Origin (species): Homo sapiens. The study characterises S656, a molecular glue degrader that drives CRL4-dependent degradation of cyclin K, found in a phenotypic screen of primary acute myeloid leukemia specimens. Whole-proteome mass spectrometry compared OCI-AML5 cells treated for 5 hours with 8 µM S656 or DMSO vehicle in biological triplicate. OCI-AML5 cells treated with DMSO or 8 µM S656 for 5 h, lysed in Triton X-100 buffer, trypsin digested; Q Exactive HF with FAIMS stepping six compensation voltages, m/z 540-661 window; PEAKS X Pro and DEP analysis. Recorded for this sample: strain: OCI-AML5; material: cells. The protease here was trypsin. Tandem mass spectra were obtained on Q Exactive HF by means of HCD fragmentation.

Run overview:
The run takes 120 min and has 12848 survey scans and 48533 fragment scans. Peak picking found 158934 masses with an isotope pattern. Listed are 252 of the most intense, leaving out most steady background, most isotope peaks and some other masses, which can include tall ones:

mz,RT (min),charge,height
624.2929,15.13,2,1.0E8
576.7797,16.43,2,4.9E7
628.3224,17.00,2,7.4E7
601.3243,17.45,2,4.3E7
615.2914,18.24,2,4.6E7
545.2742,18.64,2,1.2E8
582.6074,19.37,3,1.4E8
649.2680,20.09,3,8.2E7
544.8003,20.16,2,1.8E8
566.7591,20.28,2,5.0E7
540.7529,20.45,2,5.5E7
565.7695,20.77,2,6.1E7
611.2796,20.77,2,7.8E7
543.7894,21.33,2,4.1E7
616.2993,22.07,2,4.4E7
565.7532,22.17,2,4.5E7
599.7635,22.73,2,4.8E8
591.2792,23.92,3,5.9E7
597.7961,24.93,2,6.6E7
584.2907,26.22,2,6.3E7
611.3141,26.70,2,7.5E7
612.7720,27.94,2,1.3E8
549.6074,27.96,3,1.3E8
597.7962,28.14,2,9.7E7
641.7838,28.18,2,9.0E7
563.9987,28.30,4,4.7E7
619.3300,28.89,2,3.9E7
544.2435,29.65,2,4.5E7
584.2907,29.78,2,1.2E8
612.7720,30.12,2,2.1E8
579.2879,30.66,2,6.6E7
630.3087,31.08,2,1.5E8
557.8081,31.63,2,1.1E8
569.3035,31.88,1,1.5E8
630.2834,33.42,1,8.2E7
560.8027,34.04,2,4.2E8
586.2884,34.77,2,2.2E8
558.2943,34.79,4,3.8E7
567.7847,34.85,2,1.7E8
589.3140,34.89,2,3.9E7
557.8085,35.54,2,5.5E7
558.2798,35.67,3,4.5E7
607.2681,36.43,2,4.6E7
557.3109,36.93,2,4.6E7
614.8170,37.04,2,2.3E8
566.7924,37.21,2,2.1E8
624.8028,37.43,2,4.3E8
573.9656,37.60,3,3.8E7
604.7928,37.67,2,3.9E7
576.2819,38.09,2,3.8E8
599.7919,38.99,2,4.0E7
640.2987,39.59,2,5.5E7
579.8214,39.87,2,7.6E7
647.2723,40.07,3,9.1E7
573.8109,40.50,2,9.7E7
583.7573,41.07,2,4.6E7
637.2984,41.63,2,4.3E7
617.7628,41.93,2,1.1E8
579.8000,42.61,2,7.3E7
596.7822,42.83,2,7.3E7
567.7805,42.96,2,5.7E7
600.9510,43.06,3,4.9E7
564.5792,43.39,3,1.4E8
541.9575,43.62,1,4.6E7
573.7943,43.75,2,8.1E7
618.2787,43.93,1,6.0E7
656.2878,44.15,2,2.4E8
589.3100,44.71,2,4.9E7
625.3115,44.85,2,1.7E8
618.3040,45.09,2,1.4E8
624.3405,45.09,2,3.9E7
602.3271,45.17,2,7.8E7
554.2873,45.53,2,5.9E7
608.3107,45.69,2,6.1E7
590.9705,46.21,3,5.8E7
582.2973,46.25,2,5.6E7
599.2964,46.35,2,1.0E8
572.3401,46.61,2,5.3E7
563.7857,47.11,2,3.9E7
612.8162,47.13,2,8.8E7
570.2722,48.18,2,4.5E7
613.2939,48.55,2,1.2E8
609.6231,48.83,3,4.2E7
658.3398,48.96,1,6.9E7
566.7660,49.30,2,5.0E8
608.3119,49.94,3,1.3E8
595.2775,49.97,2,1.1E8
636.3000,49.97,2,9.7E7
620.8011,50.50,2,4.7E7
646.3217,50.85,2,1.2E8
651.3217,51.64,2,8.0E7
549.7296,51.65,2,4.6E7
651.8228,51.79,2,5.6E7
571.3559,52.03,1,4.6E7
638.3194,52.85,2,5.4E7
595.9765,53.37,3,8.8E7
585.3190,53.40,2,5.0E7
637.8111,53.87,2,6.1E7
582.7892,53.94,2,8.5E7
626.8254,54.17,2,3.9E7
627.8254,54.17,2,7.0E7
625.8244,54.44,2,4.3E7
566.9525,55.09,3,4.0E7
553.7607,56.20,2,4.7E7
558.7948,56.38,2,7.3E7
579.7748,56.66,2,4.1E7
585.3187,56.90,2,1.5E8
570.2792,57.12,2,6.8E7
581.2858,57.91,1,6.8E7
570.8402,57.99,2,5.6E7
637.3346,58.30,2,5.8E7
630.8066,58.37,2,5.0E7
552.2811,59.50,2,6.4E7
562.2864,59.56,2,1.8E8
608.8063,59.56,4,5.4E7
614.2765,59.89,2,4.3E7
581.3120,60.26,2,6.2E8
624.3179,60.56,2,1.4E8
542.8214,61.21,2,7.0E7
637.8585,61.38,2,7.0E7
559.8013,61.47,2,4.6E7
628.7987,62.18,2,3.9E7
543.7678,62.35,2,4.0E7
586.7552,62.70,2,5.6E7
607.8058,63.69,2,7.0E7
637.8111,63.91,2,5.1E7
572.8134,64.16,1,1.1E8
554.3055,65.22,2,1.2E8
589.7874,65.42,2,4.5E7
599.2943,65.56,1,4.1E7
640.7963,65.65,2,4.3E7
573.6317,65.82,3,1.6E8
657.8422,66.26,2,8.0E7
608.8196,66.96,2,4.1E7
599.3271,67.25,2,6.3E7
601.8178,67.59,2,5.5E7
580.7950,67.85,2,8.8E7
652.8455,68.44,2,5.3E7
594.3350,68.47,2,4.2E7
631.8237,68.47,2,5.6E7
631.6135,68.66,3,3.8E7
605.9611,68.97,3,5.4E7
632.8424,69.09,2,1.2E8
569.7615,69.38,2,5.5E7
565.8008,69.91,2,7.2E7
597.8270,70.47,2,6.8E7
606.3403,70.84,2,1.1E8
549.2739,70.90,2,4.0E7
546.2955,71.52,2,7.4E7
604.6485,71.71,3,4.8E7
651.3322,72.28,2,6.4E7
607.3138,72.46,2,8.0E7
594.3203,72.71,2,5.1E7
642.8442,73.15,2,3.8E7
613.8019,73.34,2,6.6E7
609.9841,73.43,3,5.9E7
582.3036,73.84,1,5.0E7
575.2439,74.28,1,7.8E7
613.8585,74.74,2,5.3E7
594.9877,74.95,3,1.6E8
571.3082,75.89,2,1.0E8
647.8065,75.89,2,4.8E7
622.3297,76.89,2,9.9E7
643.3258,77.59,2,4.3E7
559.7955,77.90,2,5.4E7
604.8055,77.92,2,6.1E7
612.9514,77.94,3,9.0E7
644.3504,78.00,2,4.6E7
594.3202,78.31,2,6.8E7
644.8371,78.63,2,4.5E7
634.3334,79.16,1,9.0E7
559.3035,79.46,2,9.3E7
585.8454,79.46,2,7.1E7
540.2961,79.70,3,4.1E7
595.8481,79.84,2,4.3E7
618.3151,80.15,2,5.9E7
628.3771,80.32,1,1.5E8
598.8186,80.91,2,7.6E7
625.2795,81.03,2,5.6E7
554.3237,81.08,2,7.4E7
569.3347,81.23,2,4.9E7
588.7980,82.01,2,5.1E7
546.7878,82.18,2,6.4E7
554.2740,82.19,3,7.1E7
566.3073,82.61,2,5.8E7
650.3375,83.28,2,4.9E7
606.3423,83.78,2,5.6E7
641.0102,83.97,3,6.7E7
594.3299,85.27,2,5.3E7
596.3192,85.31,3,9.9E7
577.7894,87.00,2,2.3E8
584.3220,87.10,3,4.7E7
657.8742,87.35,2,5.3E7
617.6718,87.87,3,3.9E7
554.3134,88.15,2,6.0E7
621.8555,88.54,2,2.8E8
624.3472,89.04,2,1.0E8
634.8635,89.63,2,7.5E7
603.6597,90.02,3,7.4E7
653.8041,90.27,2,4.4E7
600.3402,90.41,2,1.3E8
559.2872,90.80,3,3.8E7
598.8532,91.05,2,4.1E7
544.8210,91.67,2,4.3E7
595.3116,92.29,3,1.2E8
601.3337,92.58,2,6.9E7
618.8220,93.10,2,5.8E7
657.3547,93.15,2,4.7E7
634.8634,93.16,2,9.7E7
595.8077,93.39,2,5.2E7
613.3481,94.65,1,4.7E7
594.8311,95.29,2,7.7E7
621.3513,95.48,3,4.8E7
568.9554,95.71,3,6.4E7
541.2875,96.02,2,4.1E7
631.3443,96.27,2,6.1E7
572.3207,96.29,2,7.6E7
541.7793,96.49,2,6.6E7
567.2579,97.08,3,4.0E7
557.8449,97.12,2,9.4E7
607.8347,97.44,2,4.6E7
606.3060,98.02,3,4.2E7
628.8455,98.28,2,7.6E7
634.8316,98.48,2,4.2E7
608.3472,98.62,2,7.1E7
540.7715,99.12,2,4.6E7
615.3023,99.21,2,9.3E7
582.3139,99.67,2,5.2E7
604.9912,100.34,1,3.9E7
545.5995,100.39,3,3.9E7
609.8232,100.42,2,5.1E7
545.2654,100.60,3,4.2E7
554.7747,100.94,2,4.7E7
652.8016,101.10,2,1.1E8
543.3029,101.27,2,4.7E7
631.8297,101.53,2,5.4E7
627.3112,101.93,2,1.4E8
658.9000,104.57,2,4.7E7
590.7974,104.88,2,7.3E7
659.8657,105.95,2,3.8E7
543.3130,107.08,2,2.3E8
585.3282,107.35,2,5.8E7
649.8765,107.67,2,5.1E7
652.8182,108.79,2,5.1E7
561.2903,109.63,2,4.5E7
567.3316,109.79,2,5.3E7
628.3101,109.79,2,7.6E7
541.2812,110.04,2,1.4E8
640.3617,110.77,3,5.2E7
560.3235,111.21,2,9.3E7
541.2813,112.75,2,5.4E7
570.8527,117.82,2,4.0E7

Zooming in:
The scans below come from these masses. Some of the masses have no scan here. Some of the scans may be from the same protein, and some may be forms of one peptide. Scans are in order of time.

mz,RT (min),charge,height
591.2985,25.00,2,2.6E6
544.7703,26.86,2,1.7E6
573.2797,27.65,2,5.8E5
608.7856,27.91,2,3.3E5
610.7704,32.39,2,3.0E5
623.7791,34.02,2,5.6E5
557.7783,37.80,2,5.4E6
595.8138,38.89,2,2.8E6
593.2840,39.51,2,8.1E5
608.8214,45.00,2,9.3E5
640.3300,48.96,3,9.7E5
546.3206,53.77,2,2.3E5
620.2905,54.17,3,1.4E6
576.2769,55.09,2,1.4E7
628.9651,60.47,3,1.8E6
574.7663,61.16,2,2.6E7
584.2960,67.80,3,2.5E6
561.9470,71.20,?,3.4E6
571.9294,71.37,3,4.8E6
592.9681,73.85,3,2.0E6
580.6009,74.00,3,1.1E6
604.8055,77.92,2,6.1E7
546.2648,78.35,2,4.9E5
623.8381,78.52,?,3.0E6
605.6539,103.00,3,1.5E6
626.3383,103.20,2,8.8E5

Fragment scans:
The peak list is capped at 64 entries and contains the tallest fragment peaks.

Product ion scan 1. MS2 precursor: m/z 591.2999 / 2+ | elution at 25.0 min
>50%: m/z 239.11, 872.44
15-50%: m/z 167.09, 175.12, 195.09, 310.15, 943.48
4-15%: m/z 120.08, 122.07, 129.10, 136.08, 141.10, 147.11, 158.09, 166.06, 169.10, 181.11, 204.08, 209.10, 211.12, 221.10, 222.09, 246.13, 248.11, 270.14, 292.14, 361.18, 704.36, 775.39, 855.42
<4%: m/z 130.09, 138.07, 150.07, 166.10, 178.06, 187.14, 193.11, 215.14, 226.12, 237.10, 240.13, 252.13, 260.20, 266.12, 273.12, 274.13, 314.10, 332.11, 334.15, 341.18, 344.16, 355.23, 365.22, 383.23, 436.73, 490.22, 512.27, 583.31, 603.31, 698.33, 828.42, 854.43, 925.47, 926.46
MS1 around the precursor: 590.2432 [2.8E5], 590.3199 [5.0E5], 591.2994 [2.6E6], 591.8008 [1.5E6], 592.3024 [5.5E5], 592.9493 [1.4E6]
Fragment annotation:
m/z 141.10: int AP-CO
m/z 158.09: y1-NH3
m/z 169.10: int AP
m/z 175.12: y1
m/z 181.11: int HA-CO
m/z 187.14: int TL-CO
m/z 209.10: int HA
m/z 211.12: a2
m/z 215.14: int TL
m/z 221.10: b2-H2O
m/z 239.11: b2
m/z 240.13: int APA
m/z 252.13: int PAT-H2O
m/z 270.14: int PAT
m/z 273.12: y2-NH3
m/z 292.14: b3-H2O
m/z 310.15: b3
m/z 341.18: int APAT
m/z 344.16: y3-NH3
m/z 361.18: y3
m/z 383.23: int PATL
m/z 436.73: y8²⁺
m/z 490.22: y4
m/z 512.27: int PATLE
m/z 583.31: int PATLEA
m/z 603.31: y5
m/z 704.36: y6
m/z 775.39: y7
m/z 854.43: y8-H2O
m/z 855.42: y8-NH3
m/z 872.44: y8
m/z 925.47: y9-H2O
m/z 926.46: y9-NH3
m/z 943.48: y9
Best hit: THAPATLEADR
Estimated confidence: 0.99
Protein: Activator of 90 kDa heat shock protein ATPase homolog 1 (AHSA1, O95433)

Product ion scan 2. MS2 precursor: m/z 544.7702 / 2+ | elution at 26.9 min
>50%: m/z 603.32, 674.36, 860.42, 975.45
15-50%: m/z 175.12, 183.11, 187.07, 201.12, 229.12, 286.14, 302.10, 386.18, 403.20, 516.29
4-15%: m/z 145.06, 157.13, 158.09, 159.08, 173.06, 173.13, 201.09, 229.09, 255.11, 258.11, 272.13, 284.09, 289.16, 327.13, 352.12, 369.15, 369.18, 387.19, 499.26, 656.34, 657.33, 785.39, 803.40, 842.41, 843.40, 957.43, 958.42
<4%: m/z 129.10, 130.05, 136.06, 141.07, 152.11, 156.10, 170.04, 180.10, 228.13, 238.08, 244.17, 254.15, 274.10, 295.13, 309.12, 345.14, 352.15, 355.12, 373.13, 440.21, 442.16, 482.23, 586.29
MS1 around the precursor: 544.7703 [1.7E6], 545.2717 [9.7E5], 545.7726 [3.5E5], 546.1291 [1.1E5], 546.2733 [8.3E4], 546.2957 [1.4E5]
Fragment annotation:
m/z 141.07: int AS-H2O
m/z 145.06: int DG-CO
m/z 158.09: y1-NH3
m/z 159.08: int AS
m/z 173.06: int DG
m/z 175.12: y1
m/z 187.07: int GE
m/z 201.09: int EA
m/z 201.12: a2
m/z 228.13: int IN
m/z 229.09: int NN
m/z 229.12: b2
m/z 258.11: int GEA
m/z 272.13: y2-NH3
m/z 284.09: int DGE-H2O
m/z 286.14: b3
m/z 289.16: y2
m/z 302.10: int DGE
m/z 345.14: int GEAS
m/z 373.13: int DGEA
m/z 386.18: y3-NH3
m/z 403.20: y3
m/z 499.26: y4-NH3
m/z 516.29: y4
m/z 586.29: y5-NH3
m/z 603.32: y5
m/z 656.34: y6-H2O
m/z 657.33: y6-NH3
m/z 674.36: y6
m/z 785.39: y7-H2O
m/z 803.40: y7
m/z 842.41: y8-H2O
m/z 843.40: y8-NH3
m/z 860.42: y8
m/z 957.43: y9-H2O
m/z 958.42: y9-NH3
m/z 975.45: y9
Best hit: LDGEASINNR
Estimated confidence: 0.99
Protein: Activator of 90 kDa heat shock protein ATPase homolog 1 (AHSA1, O95433)

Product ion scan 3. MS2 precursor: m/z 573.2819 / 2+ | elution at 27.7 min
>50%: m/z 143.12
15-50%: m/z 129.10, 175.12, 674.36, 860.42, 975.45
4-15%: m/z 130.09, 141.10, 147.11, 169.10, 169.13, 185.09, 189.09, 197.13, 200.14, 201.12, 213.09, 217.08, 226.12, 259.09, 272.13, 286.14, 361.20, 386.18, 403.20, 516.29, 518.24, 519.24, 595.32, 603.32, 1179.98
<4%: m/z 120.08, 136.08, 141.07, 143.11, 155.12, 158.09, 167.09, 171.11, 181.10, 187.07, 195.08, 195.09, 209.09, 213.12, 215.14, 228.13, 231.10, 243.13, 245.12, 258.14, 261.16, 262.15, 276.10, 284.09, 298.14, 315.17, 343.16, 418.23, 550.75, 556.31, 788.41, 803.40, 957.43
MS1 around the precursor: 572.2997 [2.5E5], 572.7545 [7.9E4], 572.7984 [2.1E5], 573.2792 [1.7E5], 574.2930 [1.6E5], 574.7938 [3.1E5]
Relative to scan 2, this peptide measures about 57.02 Da heavier. Recurring here: scan 2's y1, y3, y4, y5, y6, y7, y8 and y9. Shifted by that mass: that scan's b2 to 286.14, b3 to 343.16.
Fragment annotation:
m/z 143.12: a1
m/z 158.09: y1-NH3
m/z 171.11: b1
m/z 175.12: y1
m/z 187.07: int GE
m/z 200.14: int IN-CO
m/z 201.12: int SI
m/z 228.13: int IN
m/z 258.14: a2
m/z 272.13: y2-NH3
m/z 286.14: b2
m/z 315.17: a3
m/z 343.16: b3
m/z 386.18: y3-NH3
m/z 403.20: y3
m/z 516.29: y4
m/z 603.32: y5
m/z 674.36: y6
m/z 803.40: y7
m/z 860.42: y8
m/z 957.43: y9-H2O
m/z 975.45: y9
Best hit: (cam)-LDGEASINNR
Estimated confidence: 0.85
Other possibilities: none of these (prob. 0.15)
Protein: Activator of 90 kDa heat shock protein ATPase homolog 1 (AHSA1, O95433)

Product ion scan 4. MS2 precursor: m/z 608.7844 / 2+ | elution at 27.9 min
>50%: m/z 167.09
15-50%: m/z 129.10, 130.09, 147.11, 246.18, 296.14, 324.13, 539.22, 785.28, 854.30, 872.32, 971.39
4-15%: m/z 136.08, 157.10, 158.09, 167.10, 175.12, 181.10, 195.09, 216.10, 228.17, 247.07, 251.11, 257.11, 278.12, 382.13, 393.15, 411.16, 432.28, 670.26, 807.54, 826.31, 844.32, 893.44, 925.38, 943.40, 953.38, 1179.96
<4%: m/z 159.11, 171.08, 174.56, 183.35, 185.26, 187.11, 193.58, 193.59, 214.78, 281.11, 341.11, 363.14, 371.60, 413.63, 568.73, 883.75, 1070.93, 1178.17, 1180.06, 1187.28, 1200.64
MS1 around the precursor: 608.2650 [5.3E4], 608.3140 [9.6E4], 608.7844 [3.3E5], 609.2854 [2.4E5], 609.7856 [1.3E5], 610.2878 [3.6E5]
Fragment annotation:
m/z 129.10: y1-H2O
m/z 130.09: y1-NH3
m/z 147.11: y1
m/z 159.11: int SV-CO
m/z 167.09: a1
m/z 187.11: int SV
m/z 195.09: b1
m/z 216.10: int SQ
m/z 228.17: y2-H2O
m/z 246.18: y2
m/z 247.07: int MD
m/z 296.14: a2
m/z 324.13: b2
m/z 393.15: b6²⁺
m/z 411.16: b3
m/z 432.28: y4
m/z 539.22: b4
m/z 670.26: b5
m/z 785.28: b6
m/z 844.32: a7
m/z 854.30: b7-H2O
m/z 872.32: b7
m/z 893.44: y8
m/z 943.40: a8
m/z 953.38: b8-H2O
m/z 971.39: b8
Best hit: (cam)-HESQMDSVVK
Estimated confidence: 0.75
Other possibilities: H(cam)ESQMDSVVK (prob. 0.15)
Protein: Receptor expression-enhancing protein 5 (REEP5, Q00765)

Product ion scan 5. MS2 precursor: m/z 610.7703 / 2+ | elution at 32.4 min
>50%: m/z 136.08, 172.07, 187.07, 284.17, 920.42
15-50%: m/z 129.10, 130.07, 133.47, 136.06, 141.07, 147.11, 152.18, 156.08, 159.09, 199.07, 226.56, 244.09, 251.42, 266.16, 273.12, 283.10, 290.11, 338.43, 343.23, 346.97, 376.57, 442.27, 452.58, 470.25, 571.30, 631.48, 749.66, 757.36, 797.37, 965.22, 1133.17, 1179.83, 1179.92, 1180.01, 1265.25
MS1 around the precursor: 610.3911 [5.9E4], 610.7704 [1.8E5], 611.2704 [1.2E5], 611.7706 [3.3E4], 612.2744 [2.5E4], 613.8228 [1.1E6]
Fragment annotation:
m/z 129.10: y1-H2O
m/z 136.08: imm. Y
m/z 147.11: y1
m/z 159.09: imm. W
m/z 172.07: b3
m/z 244.09: int GGE
m/z 266.16: y2-H2O
m/z 283.10: b4-H2O
m/z 284.17: y2
m/z 470.25: y3
m/z 571.30: y4
m/z 757.36: y6
m/z 920.42: y7
Best hit: GGGEYGETWHK
Estimated confidence: 0.99
Protein: Prolyl endopeptidase (PREP, P48147)

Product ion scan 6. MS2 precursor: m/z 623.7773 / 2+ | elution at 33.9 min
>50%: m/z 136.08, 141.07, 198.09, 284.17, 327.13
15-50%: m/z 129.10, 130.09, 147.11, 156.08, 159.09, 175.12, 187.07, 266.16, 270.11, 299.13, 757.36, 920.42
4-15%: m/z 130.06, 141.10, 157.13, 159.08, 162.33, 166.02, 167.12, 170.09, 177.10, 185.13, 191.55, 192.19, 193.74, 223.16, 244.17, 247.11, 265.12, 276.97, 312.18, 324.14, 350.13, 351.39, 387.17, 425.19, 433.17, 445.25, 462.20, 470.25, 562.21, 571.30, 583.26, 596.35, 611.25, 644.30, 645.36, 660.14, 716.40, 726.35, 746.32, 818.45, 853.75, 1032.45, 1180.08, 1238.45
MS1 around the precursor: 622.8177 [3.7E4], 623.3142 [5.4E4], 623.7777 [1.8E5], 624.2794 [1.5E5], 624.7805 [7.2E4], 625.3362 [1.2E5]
Against scan 5, the neutral mass is about 26.01 Da heavier. Shared peaks include scan 5's y1, y2, y3, y4, y6 and y7. Moved by the same mass: that scan's b3 to 198.09.
Fragment annotation:
m/z 129.10: y1-H2O
m/z 130.09: y1-NH3
m/z 136.08: imm. Y
m/z 141.07: b2
m/z 147.11: y1
m/z 159.08: int GE-CO
m/z 159.09: imm. W
m/z 170.09: a3
m/z 187.07: int GE
m/z 198.09: b3
m/z 266.16: y2-H2O
m/z 284.17: y2
m/z 299.13: a4
m/z 324.14: int WH
m/z 327.13: b4
m/z 350.13: int GEY
m/z 425.19: int TWH
m/z 470.25: y3
m/z 571.30: y4
m/z 757.36: y6
m/z 920.42: y7
Best hit: (+26)-GGGEYGETWHK
Estimated confidence: 0.90
Protein: Prolyl endopeptidase (PREP, P48147)

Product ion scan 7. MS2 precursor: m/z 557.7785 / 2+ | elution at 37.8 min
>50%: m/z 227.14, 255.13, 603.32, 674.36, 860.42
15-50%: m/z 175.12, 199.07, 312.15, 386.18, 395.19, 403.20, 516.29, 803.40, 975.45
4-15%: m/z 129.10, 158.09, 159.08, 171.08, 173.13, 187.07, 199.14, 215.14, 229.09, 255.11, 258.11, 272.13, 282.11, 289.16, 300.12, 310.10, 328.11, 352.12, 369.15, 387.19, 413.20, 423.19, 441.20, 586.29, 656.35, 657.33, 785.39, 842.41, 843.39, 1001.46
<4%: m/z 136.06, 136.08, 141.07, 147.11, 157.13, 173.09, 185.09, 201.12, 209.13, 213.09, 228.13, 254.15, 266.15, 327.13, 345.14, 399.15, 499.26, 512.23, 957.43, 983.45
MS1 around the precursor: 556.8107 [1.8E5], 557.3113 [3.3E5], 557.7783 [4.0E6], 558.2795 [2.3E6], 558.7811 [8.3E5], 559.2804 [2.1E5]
Compared with scan 2, the neutral mass is about 26.02 Da heavier. Recurring here: scan 2's y2, y3, y4, y5, y6, y7, y8 and y9. Moved by the same mass: scan 2's b2 to 255.13, b3 to 312.15.
Fragment annotation:
m/z 141.07: int AS-H2O
m/z 158.09: y1-NH3
m/z 159.08: int AS
m/z 173.13: int SI-CO
m/z 175.12: y1
m/z 187.07: int GE
m/z 201.12: int SI
m/z 227.14: a2
m/z 228.13: int IN
m/z 229.09: int NN
m/z 255.13: b2
m/z 258.11: int GEA
m/z 272.13: y2-NH3
m/z 289.16: y2
m/z 312.15: b3
m/z 345.14: int GEAS
m/z 386.18: y3-NH3
m/z 403.20: y3
m/z 413.20: a4
m/z 423.19: b4-H2O
m/z 441.20: b4
m/z 499.26: y4-NH3
m/z 512.23: b5
m/z 516.29: y4
m/z 586.29: y5-NH3
m/z 603.32: y5
m/z 656.35: y6-H2O
m/z 657.33: y6-NH3
m/z 674.36: y6
m/z 785.39: y7-H2O
m/z 803.40: y7
m/z 842.41: y8-H2O
m/z 843.39: y8-NH3
m/z 860.42: y8
m/z 957.43: y9-H2O
m/z 975.45: y9
Best hit: (+26)-LDGEASINNR
Estimated confidence: 0.85
Other possibilities: none of these (prob. 0.15)
Protein: Activator of 90 kDa heat shock protein ATPase homolog 1 (AHSA1, O95433)

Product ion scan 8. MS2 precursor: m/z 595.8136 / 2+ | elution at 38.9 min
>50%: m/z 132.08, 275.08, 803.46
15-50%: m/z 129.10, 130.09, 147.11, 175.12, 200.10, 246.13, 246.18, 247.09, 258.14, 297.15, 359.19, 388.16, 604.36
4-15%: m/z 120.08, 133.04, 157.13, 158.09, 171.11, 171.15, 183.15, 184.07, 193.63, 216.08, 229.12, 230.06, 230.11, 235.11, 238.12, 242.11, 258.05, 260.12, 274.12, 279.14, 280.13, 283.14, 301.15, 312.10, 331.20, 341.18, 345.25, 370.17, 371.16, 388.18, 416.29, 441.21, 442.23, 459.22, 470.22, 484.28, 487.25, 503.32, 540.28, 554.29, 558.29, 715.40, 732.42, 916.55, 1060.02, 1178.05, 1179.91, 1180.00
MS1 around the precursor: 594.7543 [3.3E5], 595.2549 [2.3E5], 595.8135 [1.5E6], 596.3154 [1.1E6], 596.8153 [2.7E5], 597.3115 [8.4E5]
Fragment annotation:
m/z 129.10: y1-H2O
m/z 130.09: y1-NH3
m/z 133.04: imm. C(cam)
m/z 147.11: y1
m/z 171.11: int AV
m/z 200.10: int AQ
m/z 230.11: int QT
m/z 242.11: int TSA-H2O
m/z 246.13: int C(cam)I-CO
m/z 246.18: y2
m/z 247.09: a2
m/z 258.05: b2-NH3
m/z 258.14: int SAV
m/z 260.12: int TSA
m/z 274.12: int C(cam)I
m/z 275.08: b2
m/z 283.14: int AQT-H2O
m/z 301.15: int AQT
m/z 345.25: y3
m/z 359.19: int TSAV
m/z 388.16: b3
m/z 388.18: int AQTS
m/z 416.29: y4
m/z 503.32: y5
m/z 604.36: y6
m/z 715.40: y7-NH3
m/z 732.42: y7
m/z 803.46: y8
m/z 916.55: y9
Best hit: NC(cam)IAQTSAVVK
Estimated confidence: 0.99
Protein: Protein MIX23 (MIX23, Q4VC31)

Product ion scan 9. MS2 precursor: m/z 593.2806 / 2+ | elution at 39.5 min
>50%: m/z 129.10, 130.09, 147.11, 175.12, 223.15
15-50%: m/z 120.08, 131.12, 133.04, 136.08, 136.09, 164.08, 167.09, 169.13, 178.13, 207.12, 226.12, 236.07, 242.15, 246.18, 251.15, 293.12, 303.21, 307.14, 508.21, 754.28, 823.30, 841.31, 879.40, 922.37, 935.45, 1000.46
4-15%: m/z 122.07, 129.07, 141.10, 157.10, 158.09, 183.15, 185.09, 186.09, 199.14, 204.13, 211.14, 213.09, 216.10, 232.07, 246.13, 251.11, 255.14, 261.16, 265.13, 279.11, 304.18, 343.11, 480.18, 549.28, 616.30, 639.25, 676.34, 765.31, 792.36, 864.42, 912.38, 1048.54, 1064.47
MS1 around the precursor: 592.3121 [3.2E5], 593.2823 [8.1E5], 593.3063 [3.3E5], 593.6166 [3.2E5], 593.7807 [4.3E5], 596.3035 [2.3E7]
Fragment annotation:
m/z 129.10: y1-H2O
m/z 130.09: y1-NH3
m/z 136.09: a1
m/z 147.11: y1
m/z 164.08: b1
m/z 246.18: y2
m/z 265.13: a2
m/z 293.12: b2
m/z 508.21: b4
m/z 639.25: b5
m/z 754.28: b6
m/z 823.30: b7-H2O
m/z 841.31: b7
m/z 922.37: b8-H2O
Best hit: (+26)-HESQMDSVVK
Estimated confidence: 0.85
Other possibilities: none of these (prob. 0.15)
Protein: Receptor expression-enhancing protein 5 (REEP5, Q00765)

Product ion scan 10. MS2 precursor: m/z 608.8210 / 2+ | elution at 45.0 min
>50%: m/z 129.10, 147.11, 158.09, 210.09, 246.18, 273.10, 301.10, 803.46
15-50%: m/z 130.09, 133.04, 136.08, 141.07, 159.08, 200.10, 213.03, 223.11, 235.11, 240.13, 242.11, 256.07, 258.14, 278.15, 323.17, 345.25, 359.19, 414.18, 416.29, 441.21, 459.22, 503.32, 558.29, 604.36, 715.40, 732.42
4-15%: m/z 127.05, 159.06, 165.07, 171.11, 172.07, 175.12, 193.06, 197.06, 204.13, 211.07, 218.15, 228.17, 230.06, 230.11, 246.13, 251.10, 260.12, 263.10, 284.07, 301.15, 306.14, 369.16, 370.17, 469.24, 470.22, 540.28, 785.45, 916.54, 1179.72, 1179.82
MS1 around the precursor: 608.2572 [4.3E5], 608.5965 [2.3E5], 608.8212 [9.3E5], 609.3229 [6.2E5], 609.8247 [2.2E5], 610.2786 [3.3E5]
Relative to scan 8, the neutral mass is about 26.01 Da heavier. Recurring here: that scan's y2, y3, y4, y5, y6, y7, y8 and y9. Shifted by that mass: that scan's b2 to 301.10, b3 to 414.18.
Fragment annotation:
m/z 129.10: y1-H2O
m/z 130.09: y1-NH3
m/z 133.04: imm. C(cam)
m/z 141.07: b1
m/z 147.11: y1
m/z 159.08: int SA
m/z 171.11: int AV
m/z 200.10: int AQ
m/z 228.17: y2-H2O
m/z 230.11: int QT
m/z 240.13: int SAV-H2O
m/z 242.11: int TSA-H2O
m/z 246.18: y2
m/z 258.14: int SAV
m/z 260.12: int TSA
m/z 273.10: a2
m/z 284.07: b2-NH3
m/z 301.10: b2
m/z 301.15: int AQT
m/z 345.25: y3
m/z 359.19: int TSAV
m/z 414.18: b3
m/z 416.29: y4
m/z 503.32: y5
m/z 604.36: y6
m/z 715.40: y7-NH3
m/z 732.42: y7
m/z 785.45: y8-H2O
m/z 803.46: y8
m/z 916.54: y9
Best hit: (+26)-NC(cam)IAQTSAVVK
Estimated confidence: 0.90
Protein: Protein MIX23 (MIX23, Q4VC31)

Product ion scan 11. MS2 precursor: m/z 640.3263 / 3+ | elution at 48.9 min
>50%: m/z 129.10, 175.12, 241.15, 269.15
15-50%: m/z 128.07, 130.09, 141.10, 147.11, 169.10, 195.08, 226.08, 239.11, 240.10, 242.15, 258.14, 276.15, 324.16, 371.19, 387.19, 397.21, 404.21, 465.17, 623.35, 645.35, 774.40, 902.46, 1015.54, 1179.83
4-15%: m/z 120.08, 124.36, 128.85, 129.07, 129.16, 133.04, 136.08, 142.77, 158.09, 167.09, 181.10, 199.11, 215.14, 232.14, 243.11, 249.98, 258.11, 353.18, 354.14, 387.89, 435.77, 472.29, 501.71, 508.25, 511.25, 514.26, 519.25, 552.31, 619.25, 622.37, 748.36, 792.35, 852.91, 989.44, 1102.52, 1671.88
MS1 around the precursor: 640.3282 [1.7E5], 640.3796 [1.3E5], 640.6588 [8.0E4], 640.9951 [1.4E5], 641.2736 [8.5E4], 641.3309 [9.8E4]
Fragment annotation:
m/z 129.10: y1-H2O
m/z 130.09: y1-NH3
m/z 147.11: y1
m/z 241.15: a2
m/z 258.14: y2-H2O
m/z 269.15: b2
m/z 276.15: y2
m/z 353.18: int LQE-H2O
m/z 371.19: int LQE
m/z 387.19: y3-NH3
m/z 397.21: b3
m/z 404.21: y3
m/z 508.25: int HLQE
m/z 511.25: b4
m/z 514.26: y4-H2O
m/z 645.35: y5
m/z 774.40: y6
m/z 902.46: y7
m/z 1015.54: y8
Best hit: (+26)-LEQNQQHLQELQQEK
Estimated confidence: 0.90
Protein: Lys-63-specific deubiquitinase BRCC36 (BRCC3, P46736)

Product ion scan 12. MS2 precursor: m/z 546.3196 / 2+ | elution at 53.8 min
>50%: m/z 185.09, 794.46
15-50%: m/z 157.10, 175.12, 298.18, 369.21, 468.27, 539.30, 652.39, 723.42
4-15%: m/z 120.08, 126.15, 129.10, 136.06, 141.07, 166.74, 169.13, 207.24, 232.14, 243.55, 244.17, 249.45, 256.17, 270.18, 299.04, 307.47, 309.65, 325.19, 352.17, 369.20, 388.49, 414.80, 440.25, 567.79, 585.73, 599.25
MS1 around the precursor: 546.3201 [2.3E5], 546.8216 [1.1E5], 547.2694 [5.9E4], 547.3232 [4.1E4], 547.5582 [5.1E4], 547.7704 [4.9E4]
Fragment annotation:
m/z 157.10: a2
m/z 175.12: y1
m/z 185.09: b2
m/z 232.14: y2
m/z 256.17: int IAA
m/z 270.18: a3
m/z 298.18: b3
m/z 352.17: y3-NH3
m/z 369.20: y3
m/z 369.21: b4
m/z 440.25: b5
m/z 468.27: y4
m/z 539.30: y5
m/z 652.39: y6
m/z 723.42: y7
m/z 794.46: y8
Best hit: (+26)-TGIAAIAVHGR
Estimated confidence: 0.85
Other possibilities: none of these (prob. 0.15)
Protein: tRNA-dihydrouridine(20) synthase [NAD(P)+]-like (DUS2, Q9NX74)

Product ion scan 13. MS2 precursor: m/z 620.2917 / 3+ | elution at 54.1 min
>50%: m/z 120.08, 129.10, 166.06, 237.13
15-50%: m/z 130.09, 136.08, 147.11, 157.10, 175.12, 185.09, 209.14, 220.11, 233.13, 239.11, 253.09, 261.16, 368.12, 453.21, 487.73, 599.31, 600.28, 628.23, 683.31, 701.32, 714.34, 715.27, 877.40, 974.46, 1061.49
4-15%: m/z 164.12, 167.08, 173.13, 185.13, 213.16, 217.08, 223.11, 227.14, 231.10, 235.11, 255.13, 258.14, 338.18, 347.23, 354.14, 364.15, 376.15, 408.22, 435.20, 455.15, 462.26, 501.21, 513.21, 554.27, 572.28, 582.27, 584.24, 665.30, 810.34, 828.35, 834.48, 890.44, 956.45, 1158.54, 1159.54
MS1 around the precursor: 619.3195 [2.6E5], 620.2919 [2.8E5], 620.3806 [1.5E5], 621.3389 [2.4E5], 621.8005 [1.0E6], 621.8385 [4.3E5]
Fragment annotation:
m/z 120.08: imm. F
m/z 129.10: y1-H2O
m/z 130.09: y1-NH3
m/z 136.08: imm. Y
m/z 147.11: y1
m/z 157.10: int PS-CO
m/z 167.08: int PS-H2O
m/z 185.09: int PS
m/z 209.14: a2
m/z 217.08: int TD
m/z 237.13: b2
m/z 239.11: int HT
m/z 253.09: int DH
m/z 338.18: b3
m/z 347.23: y3
m/z 354.14: int HTD
m/z 364.15: int TDF
m/z 368.12: int DHD
m/z 376.15: int PYD
m/z 435.20: b4-H2O
m/z 453.21: b4
m/z 455.15: int DHDS
m/z 462.26: y4
m/z 487.73: y8²⁺
m/z 501.21: int HTDF
m/z 513.21: int PYDH
m/z 572.28: a5
m/z 582.27: b5-H2O
m/z 599.31: y5
m/z 600.28: b5
m/z 628.23: int PYDHD
m/z 683.31: b6-H2O
m/z 701.32: b6
m/z 714.34: y6
m/z 715.27: int PYDHDS
m/z 877.40: y7
m/z 956.45: y8-H2O
m/z 974.46: y8
m/z 1061.49: y9
m/z 1158.54: y10
m/z 1159.54: y10 iso1
Best hit: VHTDFTPSPYDHDSLK
Estimated confidence: 0.99
Protein: SAM and SH3 domain-containing protein 3 (SASH3, O75995)

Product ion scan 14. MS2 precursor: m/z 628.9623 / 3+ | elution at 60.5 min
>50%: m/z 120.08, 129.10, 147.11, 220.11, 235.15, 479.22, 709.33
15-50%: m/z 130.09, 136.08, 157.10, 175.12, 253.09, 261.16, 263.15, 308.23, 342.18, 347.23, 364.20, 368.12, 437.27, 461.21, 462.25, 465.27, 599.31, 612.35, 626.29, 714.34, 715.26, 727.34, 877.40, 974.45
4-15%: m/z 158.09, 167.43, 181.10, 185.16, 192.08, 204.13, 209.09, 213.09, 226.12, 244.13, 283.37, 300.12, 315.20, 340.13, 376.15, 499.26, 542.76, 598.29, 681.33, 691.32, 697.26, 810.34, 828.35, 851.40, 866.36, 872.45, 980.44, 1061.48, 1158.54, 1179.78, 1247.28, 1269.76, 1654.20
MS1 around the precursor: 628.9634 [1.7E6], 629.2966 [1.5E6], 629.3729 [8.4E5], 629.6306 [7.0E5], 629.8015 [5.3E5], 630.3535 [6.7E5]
Compared with scan 13, this peptide measures about 26.01 Da heavier. Recurring here: scan 13's y3, y4, y5, y6, y7, y8, y9 and y10. Moved by the same mass: that scan's b2 to 263.15, b3 to 364.20, b4 to 479.22, b5 to 626.29, b6 to 727.34.
Fragment annotation:
m/z 120.08: imm. F
m/z 129.10: y1-H2O
m/z 130.09: y1-NH3
m/z 136.08: imm. Y
m/z 147.11: y1
m/z 235.15: a2
m/z 253.09: int DH
m/z 263.15: b2
m/z 340.13: int HDS
m/z 347.23: y3
m/z 364.20: b3
m/z 368.12: int DHD
m/z 376.15: int PYD
m/z 461.21: b4-H2O
m/z 462.25: y4
m/z 479.22: b4
m/z 598.29: a5
m/z 599.31: y5
m/z 626.29: b5
m/z 709.33: b6-H2O
m/z 714.34: y6
m/z 715.26: int PYDHDS
m/z 727.34: b6
m/z 877.40: y7
m/z 974.45: y8
m/z 1061.48: y9
m/z 1158.54: y10
Best hit: (+26)-VHTDFTPSPYDHDSLK
Estimated confidence: 0.90
Protein: SAM and SH3 domain-containing protein 3 (SASH3, O75995)

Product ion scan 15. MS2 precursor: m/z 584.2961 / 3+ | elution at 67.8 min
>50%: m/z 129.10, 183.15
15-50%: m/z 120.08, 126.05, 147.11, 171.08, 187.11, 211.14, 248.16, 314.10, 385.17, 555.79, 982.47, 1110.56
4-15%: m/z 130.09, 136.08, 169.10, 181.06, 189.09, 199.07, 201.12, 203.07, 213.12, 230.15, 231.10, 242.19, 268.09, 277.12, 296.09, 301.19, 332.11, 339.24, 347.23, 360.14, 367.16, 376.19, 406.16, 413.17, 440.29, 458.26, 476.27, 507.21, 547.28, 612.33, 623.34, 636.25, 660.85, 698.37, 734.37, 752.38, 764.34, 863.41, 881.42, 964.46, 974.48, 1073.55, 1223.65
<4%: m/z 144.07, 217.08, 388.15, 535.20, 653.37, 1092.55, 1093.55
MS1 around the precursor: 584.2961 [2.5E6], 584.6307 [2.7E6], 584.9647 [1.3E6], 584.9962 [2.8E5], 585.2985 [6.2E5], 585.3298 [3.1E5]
Fragment annotation:
m/z 120.08: imm. F
m/z 129.10: y1-H2O
m/z 130.09: y1-NH3
m/z 147.11: y1
m/z 183.15: int PL-CO
m/z 189.09: a2
m/z 199.07: b2-H2O
m/z 201.12: int VT
m/z 203.07: int SD
m/z 211.14: int PL
m/z 217.08: b2
m/z 230.15: y2-H2O
m/z 231.10: int TE
m/z 242.19: int LK
m/z 248.16: y2
m/z 277.12: int EF
m/z 314.10: b3-H2O
m/z 332.11: b3
m/z 339.24: int PLK
m/z 347.23: y3
m/z 360.14: int TEE
m/z 376.19: int FEV
m/z 388.15: int EEF-H2O
m/z 406.16: int EEF
m/z 413.17: b4-H2O
m/z 440.29: int PLKT
m/z 458.26: y4-H2O
m/z 476.27: y4
m/z 507.21: int TEEF
m/z 535.20: int EEFE
m/z 547.28: y9-NH3²⁺
m/z 555.79: y9²⁺
m/z 612.33: y10²⁺
m/z 623.34: y5
m/z 660.85: y11²⁺
m/z 698.37: int PLKTEE
m/z 734.37: y6-H2O
m/z 752.38: y6
m/z 863.41: y7-H2O
m/z 881.42: y7
m/z 964.46: y8-H2O
m/z 982.47: y8
m/z 1092.55: y9-H2O
m/z 1093.55: y9-H2O iso1
m/z 1110.56: y9
m/z 1223.65: y10
Best hit: ESDVPLKTEEFEVTK
Estimated confidence: 0.99
Protein: Myeloid-derived growth factor (MYDGF, Q969H8)

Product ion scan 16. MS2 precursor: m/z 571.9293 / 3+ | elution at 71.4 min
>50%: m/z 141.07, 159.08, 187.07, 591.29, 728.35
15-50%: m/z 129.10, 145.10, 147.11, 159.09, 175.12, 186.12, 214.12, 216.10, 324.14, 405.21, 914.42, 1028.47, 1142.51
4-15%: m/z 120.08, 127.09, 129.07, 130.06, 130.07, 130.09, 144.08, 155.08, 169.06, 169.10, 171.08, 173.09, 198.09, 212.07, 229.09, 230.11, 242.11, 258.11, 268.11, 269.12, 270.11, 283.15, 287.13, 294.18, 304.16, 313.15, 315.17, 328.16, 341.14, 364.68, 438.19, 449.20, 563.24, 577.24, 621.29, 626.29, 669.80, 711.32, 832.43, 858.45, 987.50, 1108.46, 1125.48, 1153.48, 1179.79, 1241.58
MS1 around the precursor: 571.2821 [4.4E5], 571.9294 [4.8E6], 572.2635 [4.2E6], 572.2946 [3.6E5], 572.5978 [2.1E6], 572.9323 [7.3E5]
Fragment annotation:
m/z 145.10: int AT-CO
m/z 155.08: int AT-H2O
m/z 159.08: a2
m/z 159.09: imm. W
m/z 169.06: b2-H2O
m/z 173.09: int AT
m/z 175.12: y1
m/z 186.12: int NV-CO
m/z 187.07: b2
m/z 198.09: int TN-H2O
m/z 214.12: int NV
m/z 216.10: int TN
m/z 229.09: int NN
m/z 230.11: a3
m/z 258.11: b3
m/z 287.13: y2-NH3
m/z 304.16: y2
m/z 315.17: int TNV
m/z 324.14: int WH
m/z 328.16: int NVN
m/z 341.14: b4-H2O
m/z 364.68: y5²⁺
m/z 405.21: y3
m/z 438.19: int NWH
m/z 449.20: y6-NH3²⁺
m/z 563.24: y8-NH3²⁺
m/z 591.29: y4
m/z 621.29: y9²⁺
m/z 669.80: y10-NH3²⁺
m/z 711.32: y5-NH3
m/z 728.35: y5
m/z 914.42: y6
m/z 1028.47: y7
m/z 1125.48: y8-NH3
m/z 1142.51: y8
m/z 1241.58: y9
Best hit: ADATNVNNWHWTER
Estimated confidence: 0.99
Protein: Activator of 90 kDa heat shock protein ATPase homolog 1 (AHSA1, O95433)

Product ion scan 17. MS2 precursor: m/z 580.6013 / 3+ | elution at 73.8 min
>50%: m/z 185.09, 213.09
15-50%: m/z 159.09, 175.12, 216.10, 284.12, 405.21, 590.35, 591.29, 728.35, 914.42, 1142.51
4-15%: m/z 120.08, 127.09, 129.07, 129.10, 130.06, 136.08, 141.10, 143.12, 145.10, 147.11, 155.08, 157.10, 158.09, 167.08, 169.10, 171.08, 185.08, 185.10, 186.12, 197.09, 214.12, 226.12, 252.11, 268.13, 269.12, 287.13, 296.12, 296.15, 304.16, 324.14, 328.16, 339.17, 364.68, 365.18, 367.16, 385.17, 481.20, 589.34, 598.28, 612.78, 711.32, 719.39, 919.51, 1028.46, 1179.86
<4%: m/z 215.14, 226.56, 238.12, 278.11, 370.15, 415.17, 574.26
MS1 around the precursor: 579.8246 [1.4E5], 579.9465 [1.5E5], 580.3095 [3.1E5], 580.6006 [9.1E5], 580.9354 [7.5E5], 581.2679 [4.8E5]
Against scan 16, the neutral mass is about 26.02 Da heavier. The peaks in common include that scan's y2, y3, y4, y5, y5²⁺, y6, y7 and y8. Moved by the same mass: scan 16's b2 to 213.09, b3 to 284.12.
Fragment annotation:
m/z 158.09: y1-NH3
m/z 159.09: imm. W
m/z 175.12: y1
m/z 185.09: a2
m/z 186.12: int NV-CO
m/z 213.09: b2
m/z 214.12: int NV
m/z 216.10: int TN
m/z 284.12: b3
m/z 287.13: y2-NH3
m/z 296.15: y4²⁺
m/z 304.16: y2
m/z 324.14: int WH
m/z 328.16: int NVN
m/z 364.68: y5²⁺
m/z 367.16: b4-H2O
m/z 385.17: b4
m/z 405.21: y3
m/z 415.17: int NNW
m/z 481.20: b5-H2O
m/z 574.26: y4-NH3
m/z 591.29: y4
m/z 598.28: b6
m/z 612.78: y9-NH3²⁺
m/z 711.32: y5-NH3
m/z 728.35: y5
m/z 914.42: y6
m/z 1028.46: y7
m/z 1142.51: y8
Best hit: (+26)-ADATNVNNWHWTER
Estimated confidence: 0.90
Protein: Activator of 90 kDa heat shock protein ATPase homolog 1 (AHSA1, O95433)

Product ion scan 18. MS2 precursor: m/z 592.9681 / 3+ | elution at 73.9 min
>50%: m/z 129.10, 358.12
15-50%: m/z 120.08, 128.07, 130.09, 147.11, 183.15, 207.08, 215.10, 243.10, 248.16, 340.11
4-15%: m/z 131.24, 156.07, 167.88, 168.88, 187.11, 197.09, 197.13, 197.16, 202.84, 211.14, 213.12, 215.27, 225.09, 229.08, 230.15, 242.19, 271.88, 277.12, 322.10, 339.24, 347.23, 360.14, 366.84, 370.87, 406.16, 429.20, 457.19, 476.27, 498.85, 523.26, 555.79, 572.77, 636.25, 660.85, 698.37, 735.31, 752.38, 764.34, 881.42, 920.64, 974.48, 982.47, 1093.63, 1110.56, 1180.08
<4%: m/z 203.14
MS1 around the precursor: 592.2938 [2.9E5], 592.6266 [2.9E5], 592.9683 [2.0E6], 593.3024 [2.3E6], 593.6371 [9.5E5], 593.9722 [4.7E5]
Compared with scan 15, the neutral mass is about 26.02 Da heavier. Shared peaks include that scan's y3, y4, y6, y7, y8, y9, y9²⁺ and y11²⁺. Moved by the same mass: that scan's b2 to 243.10, b3 to 358.12.
Fragment annotation:
m/z 120.08: imm. F
m/z 128.07: a1
m/z 129.10: y1-H2O
m/z 130.09: y1-NH3
m/z 147.11: y1
m/z 156.07: b1
m/z 183.15: int PL-CO
m/z 197.13: int VP
m/z 211.14: int PL
m/z 215.10: a2
m/z 225.09: b2-H2O
m/z 230.15: y2-H2O
m/z 242.19: int LK
m/z 243.10: b2
m/z 248.16: y2
m/z 277.12: int EF
m/z 339.24: int PLK
m/z 340.11: b3-H2O
m/z 347.23: y3
m/z 358.12: b3
m/z 360.14: int TEE
m/z 406.16: int EEF
m/z 429.20: a4
m/z 457.19: b4
m/z 476.27: y4
m/z 555.79: y9²⁺
m/z 660.85: y11²⁺
m/z 698.37: int PLKTEE
m/z 752.38: y6
m/z 881.42: y7
m/z 982.47: y8
m/z 1110.56: y9
Best hit: (+26)-ESDVPLKTEEFEVTK
Estimated confidence: 0.90
Protein: Myeloid-derived growth factor (MYDGF, Q969H8)

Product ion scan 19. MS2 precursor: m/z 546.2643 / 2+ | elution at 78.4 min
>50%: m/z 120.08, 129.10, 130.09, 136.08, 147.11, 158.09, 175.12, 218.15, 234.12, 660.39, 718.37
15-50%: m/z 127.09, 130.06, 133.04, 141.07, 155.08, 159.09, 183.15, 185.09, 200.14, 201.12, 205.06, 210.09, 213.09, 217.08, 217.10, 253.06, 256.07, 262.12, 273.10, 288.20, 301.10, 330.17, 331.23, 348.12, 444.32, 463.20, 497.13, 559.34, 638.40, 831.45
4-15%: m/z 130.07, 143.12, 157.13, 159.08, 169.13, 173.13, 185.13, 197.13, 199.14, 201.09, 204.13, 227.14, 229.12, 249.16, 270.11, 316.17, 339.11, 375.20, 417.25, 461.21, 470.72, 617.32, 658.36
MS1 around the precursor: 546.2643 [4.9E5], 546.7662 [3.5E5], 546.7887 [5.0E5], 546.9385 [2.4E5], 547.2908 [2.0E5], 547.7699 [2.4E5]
Fragment annotation:
m/z 129.10: y1-H2O
m/z 130.09: y1-NH3
m/z 133.04: imm. C(cam)
m/z 141.07: b1
m/z 147.11: y1
m/z 200.14: y2-H2O
m/z 201.12: y2-NH3
m/z 218.15: y2
m/z 273.10: a2
m/z 301.10: b2
m/z 330.17: int TDL
m/z 331.23: y3
m/z 348.12: int MTD
m/z 444.32: y4
m/z 461.21: int MTDL
m/z 559.34: y5
m/z 660.39: y6
Best hit: (+26)-NC(cam)MTDLLAK
Estimated confidence: 0.90
Protein: Receptor expression-enhancing protein 5 (REEP5, Q00765)

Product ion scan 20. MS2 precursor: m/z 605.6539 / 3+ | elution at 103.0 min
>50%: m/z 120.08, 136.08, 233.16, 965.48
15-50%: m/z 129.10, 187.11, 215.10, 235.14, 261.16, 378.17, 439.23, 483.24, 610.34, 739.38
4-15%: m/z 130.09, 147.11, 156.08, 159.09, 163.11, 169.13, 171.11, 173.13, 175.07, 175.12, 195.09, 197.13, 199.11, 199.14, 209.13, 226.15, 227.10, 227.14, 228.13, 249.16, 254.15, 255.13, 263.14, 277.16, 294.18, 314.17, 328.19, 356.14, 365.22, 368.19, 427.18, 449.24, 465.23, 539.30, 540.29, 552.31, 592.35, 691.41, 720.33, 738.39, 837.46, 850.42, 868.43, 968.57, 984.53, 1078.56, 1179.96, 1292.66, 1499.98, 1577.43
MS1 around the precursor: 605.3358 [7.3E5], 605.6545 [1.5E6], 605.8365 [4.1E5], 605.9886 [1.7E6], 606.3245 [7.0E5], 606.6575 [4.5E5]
Fragment annotation:
m/z 120.08: imm. F
m/z 136.08: imm. Y
m/z 171.11: int AV
m/z 175.12: y1
m/z 187.11: int VD-CO
m/z 195.09: int GH
m/z 199.11: int PE-CO
m/z 215.10: int VD
m/z 227.10: int PE
m/z 228.13: int AVG
m/z 233.16: a2
m/z 235.14: int YV-CO
m/z 249.16: int IY-CO
m/z 261.16: b2
m/z 263.14: int YV
m/z 277.16: int IY
m/z 314.17: int VDV
m/z 328.19: int DVL
m/z 356.14: int PEE
m/z 378.17: int YVD
m/z 427.18: int PEEA
m/z 483.24: y9²⁺
m/z 539.30: y5
m/z 610.34: y6
m/z 739.38: y7
m/z 850.42: y8-H2O
m/z 868.43: y8
m/z 965.48: y9
m/z 1078.56: y10
m/z 1292.66: y12
Best hit: FIYVDVLPEEAVGHAR
Estimated confidence: 0.99
Protein: SAM and SH3 domain-containing protein 3 (SASH3, O75995)

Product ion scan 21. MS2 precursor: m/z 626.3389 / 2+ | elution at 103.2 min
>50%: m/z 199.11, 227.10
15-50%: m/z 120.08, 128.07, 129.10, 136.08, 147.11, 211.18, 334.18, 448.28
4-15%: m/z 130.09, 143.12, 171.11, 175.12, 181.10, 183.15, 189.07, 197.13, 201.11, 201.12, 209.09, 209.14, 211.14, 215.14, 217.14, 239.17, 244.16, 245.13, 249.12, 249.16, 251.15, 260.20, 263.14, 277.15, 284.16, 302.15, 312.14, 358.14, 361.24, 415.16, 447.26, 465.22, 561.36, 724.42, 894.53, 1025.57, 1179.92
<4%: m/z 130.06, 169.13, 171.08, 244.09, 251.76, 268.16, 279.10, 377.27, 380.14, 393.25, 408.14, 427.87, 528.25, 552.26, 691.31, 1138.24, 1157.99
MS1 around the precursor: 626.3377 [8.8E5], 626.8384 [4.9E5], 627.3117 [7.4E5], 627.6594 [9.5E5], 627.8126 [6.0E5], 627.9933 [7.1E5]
Fragment annotation:
m/z 128.07: a1
m/z 129.10: y1-H2O
m/z 130.09: y1-NH3
m/z 136.08: imm. Y
m/z 143.12: int GI-CO
m/z 147.11: y1
m/z 171.11: int GI
m/z 189.07: int MG
m/z 197.13: int TL-H2O
m/z 199.11: a2
m/z 201.12: int IS
m/z 209.09: b2-H2O
m/z 215.14: int TL
m/z 227.10: b2
m/z 249.16: int IY-CO
m/z 260.20: y2
m/z 277.15: int IY
m/z 302.15: int MGI
m/z 334.18: int GIY
m/z 358.14: b3
m/z 361.24: y3
m/z 415.16: b4
m/z 447.26: int GIYI
m/z 448.28: y4
m/z 465.22: int MGIY
m/z 528.25: b5
m/z 561.36: y5
m/z 691.31: b6
m/z 724.42: y6
m/z 894.53: y8
m/z 1025.57: y9
Best hit: (+26)-EAMGIYISTLK
Estimated confidence: 0.90
Protein: Activator of 90 kDa heat shock protein ATPase homolog 1 (AHSA1, O95433)

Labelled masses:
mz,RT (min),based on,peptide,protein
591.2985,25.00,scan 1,THAPATLEADR,AHSA1
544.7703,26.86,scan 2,LDGEASINNR,AHSA1
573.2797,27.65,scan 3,(cam)-LDGEASINNR,AHSA1
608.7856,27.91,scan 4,(cam)-HESQMDSVVK (site uncertain),REEP5
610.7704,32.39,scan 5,GGGEYGETWHK,PREP
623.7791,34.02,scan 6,(+26)-GGGEYGETWHK,PREP
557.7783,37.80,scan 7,(+26)-LDGEASINNR,AHSA1
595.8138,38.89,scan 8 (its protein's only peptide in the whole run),NC(cam)IAQTSAVVK,MIX23 (rests on one peptide)
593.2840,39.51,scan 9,(+26)-HESQMDSVVK,REEP5
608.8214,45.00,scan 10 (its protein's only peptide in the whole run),(+26)-NC(cam)IAQTSAVVK,MIX23 (rests on one peptide)
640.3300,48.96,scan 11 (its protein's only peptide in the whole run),(+26)-LEQNQQHLQELQQEK,BRCC3 (rests on one peptide)
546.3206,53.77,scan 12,(+26)-TGIAAIAVHGR,DUS2
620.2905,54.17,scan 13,VHTDFTPSPYDHDSLK,SASH3
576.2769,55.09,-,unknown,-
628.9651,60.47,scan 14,(+26)-VHTDFTPSPYDHDSLK,SASH3
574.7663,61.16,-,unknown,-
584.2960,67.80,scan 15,ESDVPLKTEEFEVTK,MYDGF
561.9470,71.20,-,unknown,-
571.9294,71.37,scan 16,ADATNVNNWHWTER,AHSA1
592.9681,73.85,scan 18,(+26)-ESDVPLKTEEFEVTK,MYDGF
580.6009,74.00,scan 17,(+26)-ADATNVNNWHWTER,AHSA1
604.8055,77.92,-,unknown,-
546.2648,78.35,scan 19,(+26)-NC(cam)MTDLLAK,REEP5
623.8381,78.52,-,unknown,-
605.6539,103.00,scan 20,FIYVDVLPEEAVGHAR,SASH3
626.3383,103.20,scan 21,(+26)-EAMGIYISTLK,AHSA1

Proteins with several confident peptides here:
- Scans 1, 2, 3, 7, 16, 17 and 21: 4 peptides of Activator of 90 kDa heat shock protein ATPase homolog 1 (AHSA1, O95433). These scans cover residues 17-30, 64-73, 146-156 and 236-246 of its 338 residues.
- Scans 4, 9 and 19: 2 peptides of Receptor expression-enhancing protein 5 (REEP5, Q00765). These scans cover residues 17-25 and 148-157 of its 189 residues.
- Scans 13, 14 and 20: 2 peptides of SAM and SH3 domain-containing protein 3 (SASH3, O75995). These scans cover residues 180-195 and 226-241 of its 380 residues.